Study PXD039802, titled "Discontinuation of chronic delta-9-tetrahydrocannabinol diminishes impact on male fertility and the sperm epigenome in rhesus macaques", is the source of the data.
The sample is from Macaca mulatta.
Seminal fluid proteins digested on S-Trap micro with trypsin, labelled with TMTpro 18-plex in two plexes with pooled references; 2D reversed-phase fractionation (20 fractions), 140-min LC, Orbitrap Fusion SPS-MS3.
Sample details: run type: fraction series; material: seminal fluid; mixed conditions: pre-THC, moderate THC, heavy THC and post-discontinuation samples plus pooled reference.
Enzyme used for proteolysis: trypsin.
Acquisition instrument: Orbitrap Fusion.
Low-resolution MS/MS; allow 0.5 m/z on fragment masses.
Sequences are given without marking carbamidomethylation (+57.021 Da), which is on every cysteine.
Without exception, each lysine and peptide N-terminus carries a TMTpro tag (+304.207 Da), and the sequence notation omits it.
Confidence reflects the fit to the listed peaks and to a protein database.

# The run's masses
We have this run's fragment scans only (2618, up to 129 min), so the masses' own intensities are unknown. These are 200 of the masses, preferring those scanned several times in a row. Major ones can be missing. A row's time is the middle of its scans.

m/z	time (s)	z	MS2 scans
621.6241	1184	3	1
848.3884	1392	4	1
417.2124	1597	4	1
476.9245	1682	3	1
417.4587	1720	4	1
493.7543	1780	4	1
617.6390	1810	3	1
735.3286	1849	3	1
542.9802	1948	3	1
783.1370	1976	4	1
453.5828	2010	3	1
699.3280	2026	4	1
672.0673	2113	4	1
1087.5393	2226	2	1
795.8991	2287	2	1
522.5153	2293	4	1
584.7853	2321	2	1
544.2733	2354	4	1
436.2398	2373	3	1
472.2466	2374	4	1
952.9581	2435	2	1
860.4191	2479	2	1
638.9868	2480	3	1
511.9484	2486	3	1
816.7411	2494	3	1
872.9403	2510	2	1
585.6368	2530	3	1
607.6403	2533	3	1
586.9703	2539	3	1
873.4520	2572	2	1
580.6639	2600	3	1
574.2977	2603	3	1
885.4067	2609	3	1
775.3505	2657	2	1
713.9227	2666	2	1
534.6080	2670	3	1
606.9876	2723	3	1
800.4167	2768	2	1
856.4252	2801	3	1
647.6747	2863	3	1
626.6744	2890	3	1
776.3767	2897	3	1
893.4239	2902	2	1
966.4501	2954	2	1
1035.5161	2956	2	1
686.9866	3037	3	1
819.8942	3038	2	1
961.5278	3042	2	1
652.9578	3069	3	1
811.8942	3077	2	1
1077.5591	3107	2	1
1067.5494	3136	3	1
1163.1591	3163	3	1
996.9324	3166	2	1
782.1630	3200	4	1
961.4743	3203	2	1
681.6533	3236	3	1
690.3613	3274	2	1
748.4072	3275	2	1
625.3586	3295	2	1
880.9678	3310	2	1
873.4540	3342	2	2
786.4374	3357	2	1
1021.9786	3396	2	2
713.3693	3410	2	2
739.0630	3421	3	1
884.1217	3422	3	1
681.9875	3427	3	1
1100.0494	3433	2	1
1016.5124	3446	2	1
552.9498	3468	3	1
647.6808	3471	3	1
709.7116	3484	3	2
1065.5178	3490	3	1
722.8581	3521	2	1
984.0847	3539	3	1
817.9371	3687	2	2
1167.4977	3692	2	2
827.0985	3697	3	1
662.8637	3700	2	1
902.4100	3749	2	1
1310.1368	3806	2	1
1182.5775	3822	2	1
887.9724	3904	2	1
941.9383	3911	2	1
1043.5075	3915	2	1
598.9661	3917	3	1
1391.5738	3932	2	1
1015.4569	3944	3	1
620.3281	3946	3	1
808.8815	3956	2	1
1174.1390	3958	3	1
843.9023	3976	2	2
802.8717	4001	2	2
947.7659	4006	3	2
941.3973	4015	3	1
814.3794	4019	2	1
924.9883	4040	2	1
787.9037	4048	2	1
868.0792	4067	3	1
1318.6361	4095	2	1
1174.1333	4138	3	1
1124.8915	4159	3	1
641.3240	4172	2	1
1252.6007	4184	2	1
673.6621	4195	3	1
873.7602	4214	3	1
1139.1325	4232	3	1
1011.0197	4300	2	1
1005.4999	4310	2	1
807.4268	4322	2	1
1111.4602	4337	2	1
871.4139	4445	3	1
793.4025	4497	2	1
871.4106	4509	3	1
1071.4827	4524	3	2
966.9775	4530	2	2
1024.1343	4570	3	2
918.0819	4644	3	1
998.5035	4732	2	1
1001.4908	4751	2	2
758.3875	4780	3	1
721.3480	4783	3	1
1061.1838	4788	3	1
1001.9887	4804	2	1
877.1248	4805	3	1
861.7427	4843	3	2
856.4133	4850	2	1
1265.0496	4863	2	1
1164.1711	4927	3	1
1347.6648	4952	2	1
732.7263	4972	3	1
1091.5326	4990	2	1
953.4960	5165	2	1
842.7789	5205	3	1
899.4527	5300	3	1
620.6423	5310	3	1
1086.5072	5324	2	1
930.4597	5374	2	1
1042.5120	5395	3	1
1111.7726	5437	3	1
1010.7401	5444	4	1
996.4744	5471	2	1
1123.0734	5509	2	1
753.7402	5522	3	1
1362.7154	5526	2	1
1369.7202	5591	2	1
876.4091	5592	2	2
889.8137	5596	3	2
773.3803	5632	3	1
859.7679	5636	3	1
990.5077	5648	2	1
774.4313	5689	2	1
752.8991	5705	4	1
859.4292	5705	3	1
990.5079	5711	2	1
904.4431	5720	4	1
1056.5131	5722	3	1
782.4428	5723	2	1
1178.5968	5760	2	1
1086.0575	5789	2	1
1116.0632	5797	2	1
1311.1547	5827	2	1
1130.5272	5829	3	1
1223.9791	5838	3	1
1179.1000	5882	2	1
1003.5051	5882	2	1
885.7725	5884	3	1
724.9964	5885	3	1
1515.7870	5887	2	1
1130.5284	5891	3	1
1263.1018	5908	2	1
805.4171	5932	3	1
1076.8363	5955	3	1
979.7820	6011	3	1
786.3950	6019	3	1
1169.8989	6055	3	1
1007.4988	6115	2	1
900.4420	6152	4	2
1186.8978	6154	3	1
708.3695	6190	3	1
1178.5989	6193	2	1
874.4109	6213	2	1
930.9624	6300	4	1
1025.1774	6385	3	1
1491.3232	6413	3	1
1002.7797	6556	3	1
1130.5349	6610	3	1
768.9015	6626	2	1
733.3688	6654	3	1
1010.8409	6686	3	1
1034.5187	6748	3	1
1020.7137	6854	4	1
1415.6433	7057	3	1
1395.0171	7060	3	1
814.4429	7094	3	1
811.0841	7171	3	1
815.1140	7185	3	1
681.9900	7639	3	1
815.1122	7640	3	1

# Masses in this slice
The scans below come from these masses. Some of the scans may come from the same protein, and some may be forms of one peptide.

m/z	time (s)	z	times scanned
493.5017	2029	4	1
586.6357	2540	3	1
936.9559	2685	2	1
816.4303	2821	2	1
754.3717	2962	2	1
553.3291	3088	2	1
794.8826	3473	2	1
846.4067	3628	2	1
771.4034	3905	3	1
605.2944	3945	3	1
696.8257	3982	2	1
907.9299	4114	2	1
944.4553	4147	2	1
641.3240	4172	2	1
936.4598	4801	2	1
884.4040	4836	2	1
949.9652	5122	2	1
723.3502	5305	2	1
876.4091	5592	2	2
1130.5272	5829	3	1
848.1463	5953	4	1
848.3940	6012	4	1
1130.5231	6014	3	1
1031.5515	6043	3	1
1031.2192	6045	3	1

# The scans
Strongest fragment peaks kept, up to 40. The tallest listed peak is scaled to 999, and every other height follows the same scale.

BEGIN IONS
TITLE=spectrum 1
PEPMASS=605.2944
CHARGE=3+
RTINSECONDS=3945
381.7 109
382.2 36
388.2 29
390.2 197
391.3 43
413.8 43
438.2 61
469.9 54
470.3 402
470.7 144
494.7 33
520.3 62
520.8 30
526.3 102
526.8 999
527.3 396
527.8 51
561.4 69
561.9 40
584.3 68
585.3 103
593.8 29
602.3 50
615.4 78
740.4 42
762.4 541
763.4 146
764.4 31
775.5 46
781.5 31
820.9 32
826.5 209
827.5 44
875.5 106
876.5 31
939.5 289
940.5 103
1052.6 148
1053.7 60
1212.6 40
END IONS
What each peak is: b(6)++ = 526.8, y(6)+ = 762.4, b(5)++ = 470.3, b(5)+ = 939.5, b(4)+ = 826.5, y(3)+ = 390.2, b(6)+ = 1052.6, y(6)+ isotope = 763.4, y(6)++ = 381.7, y(7)+ = 875.5, b(5)+ isotope = 940.5, y(5)-NH3+ = 585.3, y(5)-H2O+ = 584.3, y(7)++ = 438.2, b(6)+ isotope = 1053.7, y(5)+ = 602.3, b(4)+ isotope = 827.5, y(3)+ isotope = 391.3, b(7)+ = 1212.6, y(8)++ = 494.7, y(7)+ isotope = 876.5
Proposed peptides:
1. DNYELLCPDNTR	strong

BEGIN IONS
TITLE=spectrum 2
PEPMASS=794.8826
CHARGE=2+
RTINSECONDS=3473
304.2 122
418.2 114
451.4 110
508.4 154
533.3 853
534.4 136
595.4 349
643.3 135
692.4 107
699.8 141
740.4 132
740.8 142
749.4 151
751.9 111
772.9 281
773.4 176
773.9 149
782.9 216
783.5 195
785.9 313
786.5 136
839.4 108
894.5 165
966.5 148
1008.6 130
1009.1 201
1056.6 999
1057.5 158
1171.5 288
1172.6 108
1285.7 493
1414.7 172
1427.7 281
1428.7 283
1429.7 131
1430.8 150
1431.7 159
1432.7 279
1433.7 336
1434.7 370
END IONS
What each peak is: y(9)+ = 1056.6, b(2)+ = 533.3, b(9)+ = 1285.7, p-H2O++ = 785.9, y(10)+ = 1171.5, b(10)+ = 1414.7, y(9)+ isotope = 1057.5, b(6)-H2O+ = 966.5, b(2)+ isotope = 534.4, y(2)+ = 304.2, b(1)+ = 418.2, y(7)+ = 839.4, y(10)+ isotope = 1172.6, y(6)+ = 692.4
Proposed peptides:
1. LDGCFSTAEER	very strong

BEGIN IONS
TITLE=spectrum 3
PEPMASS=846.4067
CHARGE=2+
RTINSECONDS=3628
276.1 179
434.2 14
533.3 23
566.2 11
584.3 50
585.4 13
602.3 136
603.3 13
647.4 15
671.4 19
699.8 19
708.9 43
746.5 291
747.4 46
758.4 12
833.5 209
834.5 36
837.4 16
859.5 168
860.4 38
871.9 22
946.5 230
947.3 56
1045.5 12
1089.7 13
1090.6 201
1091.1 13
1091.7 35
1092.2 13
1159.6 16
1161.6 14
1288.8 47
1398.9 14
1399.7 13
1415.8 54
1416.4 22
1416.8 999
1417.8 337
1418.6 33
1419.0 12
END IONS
What each peak is: nothing assigned
Proposed peptides: none found

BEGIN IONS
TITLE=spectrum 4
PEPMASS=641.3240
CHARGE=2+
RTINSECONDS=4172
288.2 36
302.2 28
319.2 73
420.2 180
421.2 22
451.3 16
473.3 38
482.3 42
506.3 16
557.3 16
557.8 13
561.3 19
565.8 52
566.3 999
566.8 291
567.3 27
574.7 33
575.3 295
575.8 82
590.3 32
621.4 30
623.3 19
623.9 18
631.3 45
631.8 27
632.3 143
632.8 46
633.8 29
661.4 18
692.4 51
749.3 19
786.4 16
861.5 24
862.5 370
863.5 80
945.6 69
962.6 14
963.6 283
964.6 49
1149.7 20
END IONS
What each peak is: b(6)+ = 862.5, b(7)+ = 963.6, y(3)+ = 420.2, p-H2O++ = 632.3, y(2)+ = 319.2, b(7)-H2O+ = 945.6, b(4)+ = 692.4, b(7)+ isotope = 964.6, y(5)+ = 590.3, b(3)+ = 621.4, y(2)-NH3+ = 302.2, y(3)+ isotope = 421.2, b(8)+ = 1149.7, b(2)+ = 506.3
Proposed peptides:
1. NSDAGLTWN	very strong

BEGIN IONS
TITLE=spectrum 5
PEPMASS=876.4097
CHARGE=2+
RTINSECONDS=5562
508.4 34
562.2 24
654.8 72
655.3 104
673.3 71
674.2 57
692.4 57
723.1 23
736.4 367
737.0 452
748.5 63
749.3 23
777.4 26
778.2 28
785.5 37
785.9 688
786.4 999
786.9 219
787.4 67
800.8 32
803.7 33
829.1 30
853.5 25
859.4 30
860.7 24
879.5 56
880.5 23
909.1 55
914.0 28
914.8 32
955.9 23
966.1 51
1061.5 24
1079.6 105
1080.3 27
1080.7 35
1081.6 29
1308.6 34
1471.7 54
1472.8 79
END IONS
What each peak is: y(7)+ = 786.4, b(8)+ = 1079.6, y(6)-H2O+ = 655.3, y(6)+ = 673.3, b(5)+ = 748.5, b(6)+ = 879.5, b(12)+ = 1471.7, b(11)+ = 1308.6, b(3)+ = 562.2, b(8)-H2O+ = 1061.5, b(6)+ isotope = 880.5, b(5)+ isotope = 749.3
Proposed peptides:
1. GEADAMSLDGGYVY	very strong

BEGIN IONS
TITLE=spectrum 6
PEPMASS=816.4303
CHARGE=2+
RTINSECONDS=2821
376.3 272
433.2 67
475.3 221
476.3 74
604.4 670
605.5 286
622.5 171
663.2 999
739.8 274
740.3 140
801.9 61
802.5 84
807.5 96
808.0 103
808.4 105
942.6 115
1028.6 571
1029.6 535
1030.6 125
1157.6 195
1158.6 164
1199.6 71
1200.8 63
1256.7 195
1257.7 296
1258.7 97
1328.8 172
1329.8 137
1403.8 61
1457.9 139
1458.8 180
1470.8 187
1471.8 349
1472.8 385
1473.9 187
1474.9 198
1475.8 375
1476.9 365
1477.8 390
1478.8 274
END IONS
What each peak is: b(3)+ = 604.4, y(8)+ = 1028.6, b(3)+ isotope = 605.5, b(1)+ = 376.3, b(2)+ = 475.3, y(9)+ = 1157.6, y(10)+ = 1256.7, b(9)+ = 1328.8, y(9)+ isotope = 1158.6, b(10)+ = 1457.9, b(9)+ isotope = 1329.8, b(6)+ = 942.6, p-H2O++ = 807.5, b(2)+ isotope = 476.3, b(8)+ = 1199.6, y(3)+ = 433.2, b(8)+ isotope = 1200.8
Proposed peptides:
1. AVEPQLQEEER	very strong

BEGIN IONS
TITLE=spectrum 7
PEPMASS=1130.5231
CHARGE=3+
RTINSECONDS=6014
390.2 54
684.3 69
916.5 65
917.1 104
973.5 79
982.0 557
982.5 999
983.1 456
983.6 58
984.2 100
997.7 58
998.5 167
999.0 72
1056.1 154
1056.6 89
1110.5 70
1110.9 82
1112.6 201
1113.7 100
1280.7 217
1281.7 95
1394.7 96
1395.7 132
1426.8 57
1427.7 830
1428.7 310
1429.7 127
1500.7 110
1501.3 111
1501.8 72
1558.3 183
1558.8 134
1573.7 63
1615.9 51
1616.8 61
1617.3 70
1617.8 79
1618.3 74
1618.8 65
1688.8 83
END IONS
What each peak is: b(10)+ = 1427.7, y(16)++ = 982.0, b(10)+ isotope = 1428.7, y(10)+ = 1280.7, b(7)+ = 1112.6, b(15)++ = 998.5, b(23)++ = 1500.7, b(7)+ isotope = 1113.7, y(11)+ = 1394.7, y(10)+ isotope = 1281.7, b(6)+ = 997.7, y(3)+ = 390.2
Proposed peptides:
1. ESTVFEDLSDPAERDNYELLCPDNTR	weak

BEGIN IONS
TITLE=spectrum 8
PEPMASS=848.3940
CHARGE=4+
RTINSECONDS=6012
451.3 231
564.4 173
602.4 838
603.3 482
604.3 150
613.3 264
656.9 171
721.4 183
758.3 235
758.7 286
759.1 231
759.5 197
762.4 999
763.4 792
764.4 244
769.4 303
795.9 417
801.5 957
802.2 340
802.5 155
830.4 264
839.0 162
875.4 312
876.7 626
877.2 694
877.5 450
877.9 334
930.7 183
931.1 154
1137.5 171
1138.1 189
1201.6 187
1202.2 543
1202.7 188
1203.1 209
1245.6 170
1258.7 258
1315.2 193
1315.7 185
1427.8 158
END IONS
Relative to scan 1, the neutral mass is about 1576.69 Da heavier. The peaks in common include scan 1's y(5)+, y(6)+ and y(7)+. Shifted by that mass, divided by the ion's charge: that scan's b(5)++ to 1258.7 (b(19)++ here), b(6)++ to 1315.2 (b(20)++ here).
What each peak is: y(6)+ = 762.4, y(5)+ = 602.4, b(18)++ = 1202.2, y(7)+ = 875.4, b(8)++ = 613.3, b(19)++ = 1258.7, b(20)++ = 1315.2, b(4)+ = 721.4, b(9)++ = 656.9, b(17)++ = 1137.5, b(10)+ = 1427.8
Proposed peptides:
1. ESTVFEDLSDPAERDN[+0.9840]YELLCPDNTR	weak
2. ESTVFEDLSDPAER[+0.9840]DNYELLCPDNTR	very weak

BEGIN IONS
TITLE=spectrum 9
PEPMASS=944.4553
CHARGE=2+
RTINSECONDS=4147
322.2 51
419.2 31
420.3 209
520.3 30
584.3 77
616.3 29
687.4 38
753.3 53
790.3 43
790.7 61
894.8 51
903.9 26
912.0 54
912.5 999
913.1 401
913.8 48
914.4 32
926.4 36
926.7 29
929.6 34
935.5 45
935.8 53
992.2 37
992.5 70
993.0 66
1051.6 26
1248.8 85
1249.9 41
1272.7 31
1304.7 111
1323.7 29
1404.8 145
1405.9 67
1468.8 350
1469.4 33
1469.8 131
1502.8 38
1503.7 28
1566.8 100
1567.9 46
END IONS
What each peak is: y(13)+ = 1468.8, b(1)+ = 420.3, b(10)+ = 1304.7, b(12)+ = 1566.8, y(4)+ = 584.3, y(2)+ = 322.2, b(12)+ isotope = 1567.9, p-H2O++ = 935.5, b(4)+ = 687.4, y(7)+ = 926.4, y(11)+ = 1272.7, y(3)-H2O+ = 419.2, b(3)+ = 616.3
Proposed peptides:
1. DPVASTSNLDM[+15.9949]DFR	strong

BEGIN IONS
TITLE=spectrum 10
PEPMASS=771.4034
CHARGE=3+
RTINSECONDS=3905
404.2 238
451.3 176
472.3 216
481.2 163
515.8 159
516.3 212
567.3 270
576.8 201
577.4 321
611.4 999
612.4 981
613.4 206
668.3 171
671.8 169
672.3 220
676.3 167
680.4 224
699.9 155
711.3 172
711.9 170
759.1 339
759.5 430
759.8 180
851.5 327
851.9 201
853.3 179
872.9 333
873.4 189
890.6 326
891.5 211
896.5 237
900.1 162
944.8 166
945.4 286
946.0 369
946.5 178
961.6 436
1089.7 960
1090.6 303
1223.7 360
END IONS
What each peak is: y(2)+ = 611.4, b(7)+ = 1089.7, b(6)+ = 961.6, y(8)+ = 1223.7, b(13)++ = 851.5, b(7)+ isotope = 1090.6, y(5)+ = 896.5, y(1)+ = 451.3, y(9)++ = 676.3, b(6)++ = 481.2, b(10)-H2O++ = 699.9
Proposed peptides:
1. SPEETIQPTEGDICK	strong

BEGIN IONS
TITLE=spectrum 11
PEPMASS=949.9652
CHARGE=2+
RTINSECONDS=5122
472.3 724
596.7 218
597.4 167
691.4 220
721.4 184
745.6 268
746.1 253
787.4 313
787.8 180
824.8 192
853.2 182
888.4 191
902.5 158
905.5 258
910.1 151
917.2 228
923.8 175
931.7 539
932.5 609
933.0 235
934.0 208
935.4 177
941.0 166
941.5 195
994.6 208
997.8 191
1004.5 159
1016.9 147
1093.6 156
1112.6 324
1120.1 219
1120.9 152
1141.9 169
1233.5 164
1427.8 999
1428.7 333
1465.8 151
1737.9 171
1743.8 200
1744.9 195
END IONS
What each peak is: b(10)+ = 1427.8, y(4)+ = 472.3, b(10)+ isotope = 1428.7, b(7)+ = 1112.6, y(7)+ = 787.4, b(6)+ = 997.8, b(4)+ = 721.4, p-H2O++ = 941.0, y(8)+ = 902.5, y(13)+ = 1465.8
Proposed peptides:
1. ESTVFEDLSDPAER	strong

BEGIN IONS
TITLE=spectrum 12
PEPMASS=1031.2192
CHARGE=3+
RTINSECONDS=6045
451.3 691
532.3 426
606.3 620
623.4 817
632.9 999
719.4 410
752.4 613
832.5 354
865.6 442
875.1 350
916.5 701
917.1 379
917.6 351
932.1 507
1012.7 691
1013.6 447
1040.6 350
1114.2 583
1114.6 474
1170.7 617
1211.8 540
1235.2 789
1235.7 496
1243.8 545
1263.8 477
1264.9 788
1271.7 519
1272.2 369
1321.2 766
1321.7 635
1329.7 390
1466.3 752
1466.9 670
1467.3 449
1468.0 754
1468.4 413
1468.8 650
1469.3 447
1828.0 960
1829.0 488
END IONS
What each peak is: b(6)++ = 632.9, y(13)+ = 1828.0, y(3)+ = 623.4, b(16)++ = 1235.2, b(6)+ = 1264.9, b(18)++ = 1321.2, y(1)+ = 451.3, y(6)+ = 1012.7, b(3)+ = 606.3, b(15)++ = 1170.7, y(4)+ = 752.4, b(14)++ = 1114.2, y(16)++ = 1243.8, y(13)+ isotope = 1829.0, b(17)++ = 1263.8, y(6)+ isotope = 1013.6, y(5)+ = 865.6, b(4)+ = 719.4, y(18)++ = 1329.7, b(5)+ = 832.5, b(10)++ = 875.1, b(13)++ = 1040.6
Proposed peptides:
1. EGDILKPEEETTEFLEGDK	very strong

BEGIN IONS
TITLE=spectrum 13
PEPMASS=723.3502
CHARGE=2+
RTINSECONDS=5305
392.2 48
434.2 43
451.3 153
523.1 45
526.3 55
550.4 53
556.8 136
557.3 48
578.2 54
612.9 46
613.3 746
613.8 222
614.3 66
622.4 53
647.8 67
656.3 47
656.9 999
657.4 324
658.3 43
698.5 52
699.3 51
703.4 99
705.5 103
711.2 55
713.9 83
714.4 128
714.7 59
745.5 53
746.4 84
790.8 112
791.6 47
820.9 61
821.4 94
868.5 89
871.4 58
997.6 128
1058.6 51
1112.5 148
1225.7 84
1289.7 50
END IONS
What each peak is: b(7)+ = 1112.5, p-H2O++ = 714.4, b(6)+ = 997.6, b(4)-H2O+ = 703.4, b(5)+ = 868.5, b(8)+ = 1225.7, y(5)+ = 578.2, b(3)+ = 622.4, b(1)+ = 434.2
Proposed peptides:
1. ESTVFEDLSD	strong

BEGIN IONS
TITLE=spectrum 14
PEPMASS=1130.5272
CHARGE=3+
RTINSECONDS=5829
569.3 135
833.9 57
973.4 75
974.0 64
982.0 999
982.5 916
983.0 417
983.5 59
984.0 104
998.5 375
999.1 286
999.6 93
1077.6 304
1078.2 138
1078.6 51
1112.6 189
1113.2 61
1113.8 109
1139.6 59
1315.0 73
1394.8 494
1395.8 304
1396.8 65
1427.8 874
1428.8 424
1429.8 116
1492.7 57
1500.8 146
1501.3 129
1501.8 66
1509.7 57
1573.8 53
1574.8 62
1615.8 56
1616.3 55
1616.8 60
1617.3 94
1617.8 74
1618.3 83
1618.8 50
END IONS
What each peak is: y(16)++ = 982.0, b(10)+ = 1427.8, y(11)+ = 1394.8, b(10)+ isotope = 1428.8, b(15)++ = 998.5, y(11)+ isotope = 1395.8, b(7)+ = 1112.6, b(23)++ = 1500.8, b(20)++ = 1315.0, y(19)++ = 1139.6, y(12)+ = 1509.7, y(12)-NH3+ = 1492.7
Proposed peptides:
1. ESTVFEDLSDPAERDNYELLCPDNTR	weak

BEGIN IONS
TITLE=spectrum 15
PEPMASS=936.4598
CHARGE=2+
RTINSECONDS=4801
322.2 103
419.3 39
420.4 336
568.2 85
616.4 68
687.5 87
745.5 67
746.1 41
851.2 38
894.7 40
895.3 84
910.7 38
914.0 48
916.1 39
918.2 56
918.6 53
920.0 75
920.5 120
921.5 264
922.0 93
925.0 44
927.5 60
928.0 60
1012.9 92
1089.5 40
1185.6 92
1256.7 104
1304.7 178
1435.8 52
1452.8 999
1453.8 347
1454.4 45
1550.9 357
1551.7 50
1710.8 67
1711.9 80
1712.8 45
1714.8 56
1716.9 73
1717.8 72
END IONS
Against scan 9, this peptide measures about 15.99 Da lighter. Shared peaks include that scan's b(1)+, b(3)+, b(4)+, b(10)+ and y(2)+. Moved by the same mass: scan 9's b(12)+ to 1550.9, y(4)+ to 568.2, y(7)+ to 910.7, y(11)+ to 1256.7, y(13)+ to 1452.8.
What each peak is: y(13)+ = 1452.8, b(12)+ = 1550.9, y(13)+ isotope = 1453.8, b(1)+ = 420.4, b(10)+ = 1304.7, y(11)+ = 1256.7, y(2)+ = 322.2, y(10)+ = 1185.6, b(4)+ = 687.5, y(4)+ = 568.2, b(3)+ = 616.4, p-H2O++ = 927.5, b(11)+ = 1435.8, b(12)+ isotope = 1551.7, y(3)-H2O+ = 419.3, y(7)+ = 910.7
Proposed peptides:
1. DPVASTSNLDMDFR	very strong

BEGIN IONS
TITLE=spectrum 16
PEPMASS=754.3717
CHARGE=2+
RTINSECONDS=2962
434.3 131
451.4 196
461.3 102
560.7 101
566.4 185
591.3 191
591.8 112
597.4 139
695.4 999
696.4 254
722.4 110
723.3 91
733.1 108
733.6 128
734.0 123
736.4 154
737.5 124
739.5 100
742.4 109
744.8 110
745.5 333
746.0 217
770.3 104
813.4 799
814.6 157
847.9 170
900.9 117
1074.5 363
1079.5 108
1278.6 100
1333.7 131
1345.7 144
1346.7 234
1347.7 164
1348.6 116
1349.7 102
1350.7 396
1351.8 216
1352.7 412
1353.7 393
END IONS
What each peak is: y(6)+ = 695.4, b(4)+ = 813.4, y(9)+ = 1074.5, p-H2O++ = 745.5, y(6)+ isotope = 696.4, b(4)+ isotope = 814.6, b(2)+ = 597.4, b(1)+ = 434.3, b(9)+ = 1333.7
Proposed peptides:
1. EYTDASFTNR	strong

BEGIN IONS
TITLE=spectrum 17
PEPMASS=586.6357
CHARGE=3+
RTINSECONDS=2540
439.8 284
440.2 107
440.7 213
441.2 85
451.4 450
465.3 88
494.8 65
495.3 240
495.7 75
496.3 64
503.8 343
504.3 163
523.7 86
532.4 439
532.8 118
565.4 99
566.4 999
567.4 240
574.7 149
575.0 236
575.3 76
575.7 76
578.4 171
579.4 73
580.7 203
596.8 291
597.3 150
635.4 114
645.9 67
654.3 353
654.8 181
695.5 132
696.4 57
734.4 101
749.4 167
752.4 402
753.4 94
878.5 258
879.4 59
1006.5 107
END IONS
What each peak is: y(2)+ = 566.4, y(1)+ = 451.4, b(7)++ = 532.4, y(4)+ = 752.4, b(9)++ = 654.3, b(6)++ = 503.8, b(8)++ = 596.8, b(5)++ = 439.8, b(5)+ = 878.5, y(2)+ isotope = 567.4, p-H2O+++ = 580.7, b(2)+ = 578.4, b(4)+ = 749.4, y(3)+ = 695.5, b(3)+ = 635.4, b(6)+ = 1006.5, y(4)-H2O+ = 734.4, y(4)+ isotope = 753.4, b(1)+ = 465.3, b(2)+ isotope = 579.4, b(6)-H2O++ = 494.8, b(5)+ isotope = 879.4, y(3)+ isotope = 696.4
Proposed peptides:
1. CIGNEQGEDK	very strong

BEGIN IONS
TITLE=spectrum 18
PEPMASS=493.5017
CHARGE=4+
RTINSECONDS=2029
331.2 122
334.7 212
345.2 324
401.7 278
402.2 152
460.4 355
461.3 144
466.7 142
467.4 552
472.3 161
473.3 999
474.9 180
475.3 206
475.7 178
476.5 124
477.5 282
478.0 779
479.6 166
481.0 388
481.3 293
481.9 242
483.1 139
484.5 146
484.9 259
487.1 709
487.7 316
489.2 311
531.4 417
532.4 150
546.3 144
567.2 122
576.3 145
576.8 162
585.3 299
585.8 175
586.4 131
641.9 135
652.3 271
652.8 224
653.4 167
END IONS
What each peak is: y(5)+ = 531.4, b(10)+++ = 481.0, y(4)+ = 460.4, b(3)++ = 345.2, p-H2O++++ = 489.2, y(11)++ = 585.3, b(9)++ = 652.3, y(5)+ isotope = 532.4, y(4)+ isotope = 461.3, b(7)++ = 546.3, y(12)++ = 641.9
Proposed peptides:
1. SCHLAM[+15.9949]APN[+0.9840]HAVVSR	strong

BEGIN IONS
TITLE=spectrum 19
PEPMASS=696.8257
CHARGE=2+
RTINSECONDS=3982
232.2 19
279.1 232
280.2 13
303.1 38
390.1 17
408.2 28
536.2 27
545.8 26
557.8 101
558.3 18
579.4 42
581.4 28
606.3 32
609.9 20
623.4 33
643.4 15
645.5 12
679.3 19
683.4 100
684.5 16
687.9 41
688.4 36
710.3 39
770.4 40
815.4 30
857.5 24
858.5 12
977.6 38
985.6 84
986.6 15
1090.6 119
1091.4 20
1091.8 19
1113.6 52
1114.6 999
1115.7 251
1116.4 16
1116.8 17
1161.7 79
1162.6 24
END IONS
What each peak is: b(7)+ = 1114.6, b(7)+ isotope = 1115.7, y(2)+ = 279.1, b(3)+ = 683.4, b(6)+ = 985.6, p-H2O++ = 687.9, b(4)+ = 770.4, y(6)+ = 710.3, y(5)+ = 623.4, y(5)-NH3+ = 606.3, y(3)+ = 408.2, b(3)+ isotope = 684.5, b(6)+ isotope = 986.6
Proposed peptides:
1. CAFSSQEPY	very strong

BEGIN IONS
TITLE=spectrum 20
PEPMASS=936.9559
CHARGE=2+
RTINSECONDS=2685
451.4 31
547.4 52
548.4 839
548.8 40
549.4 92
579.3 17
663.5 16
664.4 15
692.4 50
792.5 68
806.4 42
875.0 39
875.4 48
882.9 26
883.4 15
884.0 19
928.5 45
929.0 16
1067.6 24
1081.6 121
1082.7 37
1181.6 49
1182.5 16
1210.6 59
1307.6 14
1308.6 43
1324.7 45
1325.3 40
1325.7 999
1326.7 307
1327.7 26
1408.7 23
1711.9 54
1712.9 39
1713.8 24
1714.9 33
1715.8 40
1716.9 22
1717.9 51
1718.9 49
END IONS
What each peak is: b(8)+ = 1325.7, y(2)+ = 548.4, b(8)+ isotope = 1326.7, b(6)+ = 1081.6, y(4)+ = 792.5, b(7)+ = 1210.6, b(3)+ = 692.4, y(7)+ = 1181.6, b(8)-NH3+ = 1308.6, b(4)+ = 806.4, b(6)+ isotope = 1082.7, y(1)+ = 451.4, y(6)+ = 1067.6, y(9)+ = 1408.7, b(2)+ = 579.3, y(7)+ isotope = 1182.5, y(3)+ = 663.5, b(8)-H2O+ = 1307.6
Proposed peptides:
1. CNINCDEDPK	very strong

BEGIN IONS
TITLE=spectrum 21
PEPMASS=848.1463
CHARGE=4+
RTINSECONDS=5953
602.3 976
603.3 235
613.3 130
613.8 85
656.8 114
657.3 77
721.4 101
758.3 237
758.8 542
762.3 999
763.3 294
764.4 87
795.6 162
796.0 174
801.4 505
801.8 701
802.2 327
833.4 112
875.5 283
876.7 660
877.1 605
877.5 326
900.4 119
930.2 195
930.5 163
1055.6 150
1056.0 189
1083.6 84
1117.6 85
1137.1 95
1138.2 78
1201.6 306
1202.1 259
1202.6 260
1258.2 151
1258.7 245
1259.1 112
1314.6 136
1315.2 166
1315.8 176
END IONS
Compared with scan 1, the neutral mass is about 1575.69 Da heavier. The peaks in common include scan 1's y(5)+, y(6)+ and y(7)+. Shifted by that mass, divided by the ion's charge: scan 1's b(5)++ to 1258.2 (b(19)++ here), b(6)++ to 1314.6 (b(20)++ here).
What each peak is: y(6)+ = 762.3, y(5)+ = 602.3, b(18)++ = 1201.6, y(6)+ isotope = 763.3, y(7)+ = 875.5, y(5)+ isotope = 603.3, b(19)++ = 1258.2, b(16)++ = 1055.6, b(20)++ = 1314.6, y(13)++ = 833.4, b(4)+ = 721.4, b(17)++ = 1137.1, y(9)+ = 1117.6, b(9)++ = 657.3
Proposed peptides:
1. ESTVFEDLSDPAERDNYELLCPDNTR	strong

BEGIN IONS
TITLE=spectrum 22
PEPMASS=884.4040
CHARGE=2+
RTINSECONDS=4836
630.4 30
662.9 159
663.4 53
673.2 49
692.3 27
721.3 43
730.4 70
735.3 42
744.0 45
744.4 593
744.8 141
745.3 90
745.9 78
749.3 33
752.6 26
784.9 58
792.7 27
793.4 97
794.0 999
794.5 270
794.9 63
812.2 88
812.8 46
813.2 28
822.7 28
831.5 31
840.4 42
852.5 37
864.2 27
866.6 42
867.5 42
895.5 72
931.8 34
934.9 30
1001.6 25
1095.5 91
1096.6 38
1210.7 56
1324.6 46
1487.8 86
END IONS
Compared with scan 5, this peptide measures about 15.99 Da heavier. Shared peaks include that scan's y(6)+. Moved by the same mass: that scan's b(6)+ to 895.5, b(8)+ to 1095.5, b(11)+ to 1324.6, b(12)+ to 1487.8.
What each peak is: b(8)+ = 1095.5, b(12)+ = 1487.8, b(6)+ = 895.5, b(5)-H2O+ = 730.4, b(9)+ = 1210.7, y(6)+ = 673.2, b(11)+ = 1324.6, b(8)+ isotope = 1096.6
Proposed peptides:
1. GEADAM[+15.9949]SLDGGYVY	strong

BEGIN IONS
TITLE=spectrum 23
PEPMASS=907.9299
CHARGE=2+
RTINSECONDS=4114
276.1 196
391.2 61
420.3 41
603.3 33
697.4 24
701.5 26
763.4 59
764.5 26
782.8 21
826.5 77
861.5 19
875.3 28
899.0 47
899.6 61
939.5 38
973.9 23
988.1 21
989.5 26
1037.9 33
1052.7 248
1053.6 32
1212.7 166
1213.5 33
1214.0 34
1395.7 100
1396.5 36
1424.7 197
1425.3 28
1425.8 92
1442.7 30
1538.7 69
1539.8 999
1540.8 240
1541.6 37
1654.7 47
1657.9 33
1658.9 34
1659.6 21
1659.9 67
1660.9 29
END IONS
Against scan 1, this peptide measures about 0.98 Da heavier. Shared peaks include that scan's b(4)+, b(5)+, b(6)+ and b(7)+.
What each peak is: b(10)+ = 1539.8, b(6)+ = 1052.7, b(10)+ isotope = 1540.8, b(9)+ = 1424.7, y(2)+ = 276.1, b(7)+ = 1212.7, y(11)+ = 1395.7, b(4)+ = 826.5, y(3)+ = 391.2, y(6)+ = 763.4, p-H2O++ = 899.0, b(1)+ = 420.3, b(5)+ = 939.5, y(5)+ = 603.3, b(6)+ isotope = 1053.6, y(6)+ isotope = 764.5, y(8)+ = 989.5, b(3)+ = 697.4
Proposed peptides:
1. DNYELLCPDN[+0.9840]TR	very strong

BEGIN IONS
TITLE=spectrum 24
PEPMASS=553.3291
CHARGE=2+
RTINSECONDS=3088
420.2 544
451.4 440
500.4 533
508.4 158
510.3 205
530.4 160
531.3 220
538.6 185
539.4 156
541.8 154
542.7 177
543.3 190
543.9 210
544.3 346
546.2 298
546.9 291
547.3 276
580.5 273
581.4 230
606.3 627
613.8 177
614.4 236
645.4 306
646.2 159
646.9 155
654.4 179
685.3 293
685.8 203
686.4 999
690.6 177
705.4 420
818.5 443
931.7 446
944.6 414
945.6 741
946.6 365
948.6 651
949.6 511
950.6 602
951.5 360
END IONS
What each peak is: y(6)+ = 686.4, b(3)+ = 606.3, b(1)+ = 420.2, y(4)+ = 500.4, b(6)+ = 931.7, b(5)+ = 818.5, b(4)+ = 705.4, p-H2O++ = 544.3
Proposed peptides:
1. DGEVLLR	very strong

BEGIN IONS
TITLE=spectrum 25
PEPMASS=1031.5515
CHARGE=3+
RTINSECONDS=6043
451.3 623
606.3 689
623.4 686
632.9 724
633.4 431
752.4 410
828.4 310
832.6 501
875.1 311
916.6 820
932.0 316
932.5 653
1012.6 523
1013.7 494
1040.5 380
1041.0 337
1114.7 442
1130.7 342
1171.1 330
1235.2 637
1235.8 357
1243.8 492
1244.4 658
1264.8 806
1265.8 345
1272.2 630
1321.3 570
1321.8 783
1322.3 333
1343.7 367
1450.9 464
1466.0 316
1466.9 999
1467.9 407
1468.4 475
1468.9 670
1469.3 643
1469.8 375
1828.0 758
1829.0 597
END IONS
What each peak is: b(6)+ = 1264.8, y(13)+ = 1828.0, b(6)++ = 632.9, b(3)+ = 606.3, y(3)+ = 623.4, b(16)++ = 1235.2, y(1)+ = 451.3, y(13)+ isotope = 1829.0, b(18)++ = 1321.3, y(6)+ = 1012.6, b(5)+ = 832.6, y(16)++ = 1243.8, y(4)+ = 752.4, b(13)++ = 1040.5, y(9)+ = 1343.7, b(6)+ isotope = 1265.8, y(14)++ = 1130.7, b(15)++ = 1171.1, b(10)++ = 875.1
Proposed peptides:
1. EGDILKPEEETTEFLEGDK with an M+1 precursor	strong

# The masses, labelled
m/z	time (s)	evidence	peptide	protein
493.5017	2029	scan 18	SCHLAM[+15.9949]APN[+0.9840]HAVVSR	LTF
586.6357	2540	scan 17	CIGNEQGEDK	LTF
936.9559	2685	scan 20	CNINCDEDPK	Alpha-galactosidase (G7N431)
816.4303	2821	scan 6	AVEPQLQEEER	PLTP
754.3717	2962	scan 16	EYTDASFTNR	Ceruloplasmin (F7GFB4)
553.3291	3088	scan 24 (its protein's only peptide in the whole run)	DGEVLLR	ACSBG2 (rests on one peptide)
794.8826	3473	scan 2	LDGCFSTAEER	Alpha-galactosidase (G7N431)
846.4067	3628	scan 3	unlabelled	-
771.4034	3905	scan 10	SPEETIQPTEGDICK	TXNDC2
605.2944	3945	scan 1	DNYELLCPDNTR	LTF
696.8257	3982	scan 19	CAFSSQEPY	LTF
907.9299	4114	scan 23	DNYELLCPDN[+0.9840]TR	LTF
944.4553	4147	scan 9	DPVASTSNLDM[+15.9949]DFR	PLTP
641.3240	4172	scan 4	NSDAGLTWN	LTF
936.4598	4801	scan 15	DPVASTSNLDMDFR	PLTP
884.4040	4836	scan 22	GEADAM[+15.9949]SLDGGYVY	LTF
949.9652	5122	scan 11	ESTVFEDLSDPAER	LTF
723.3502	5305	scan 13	ESTVFEDLSD	LTF
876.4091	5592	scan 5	GEADAMSLDGGYVY	LTF
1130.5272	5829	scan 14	ESTVFEDLSDPAERDNYELLCPDNTR (uncertain)	LTF, if the peptide is right
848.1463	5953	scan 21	ESTVFEDLSDPAERDNYELLCPDNTR	LTF
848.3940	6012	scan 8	ESTVFEDLSDPAERDN[+0.9840]YELLCPDNTR (uncertain)	LTF, if the peptide is right
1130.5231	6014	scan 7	ESTVFEDLSDPAERDNYELLCPDNTR (uncertain)	LTF, if the peptide is right
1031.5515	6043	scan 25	EGDILKPEEETTEFLEGDK with an M+1 precursor	TXNDC2
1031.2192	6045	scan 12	EGDILKPEEETTEFLEGDK	TXNDC2

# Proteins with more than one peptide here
- Scans 1, 4, 5, 11, 13, 17, 18, 19, 21, 22 and 23: 9 peptides of Lactotransferrin (LTF, F7BYZ5). These scans cover residues 200-208, 230-255, 443-456, 499-507, 563-572 and 644-658 of its 747 residues. Scans 7, 8 and 14 may belong here too.
- Scans 2 and 20: 2 peptides of Alpha-galactosidase (EGK_03105, G7N431). These scans cover residues 38-47 and 155-165 of its 420 residues.
- Scans 6, 9 and 15: 2 peptides of Phospholipid transfer protein (PLTP, F6RAY8). These scans cover residues 242-255 and 272-282 of its 516 residues.
- Scans 10, 12 and 25: 2 peptides of Thioredoxin domain-containing protein 2 (TXNDC2, A0A5F8A4P9). These scans cover residues 107-121 and 206-224 of its 328 residues.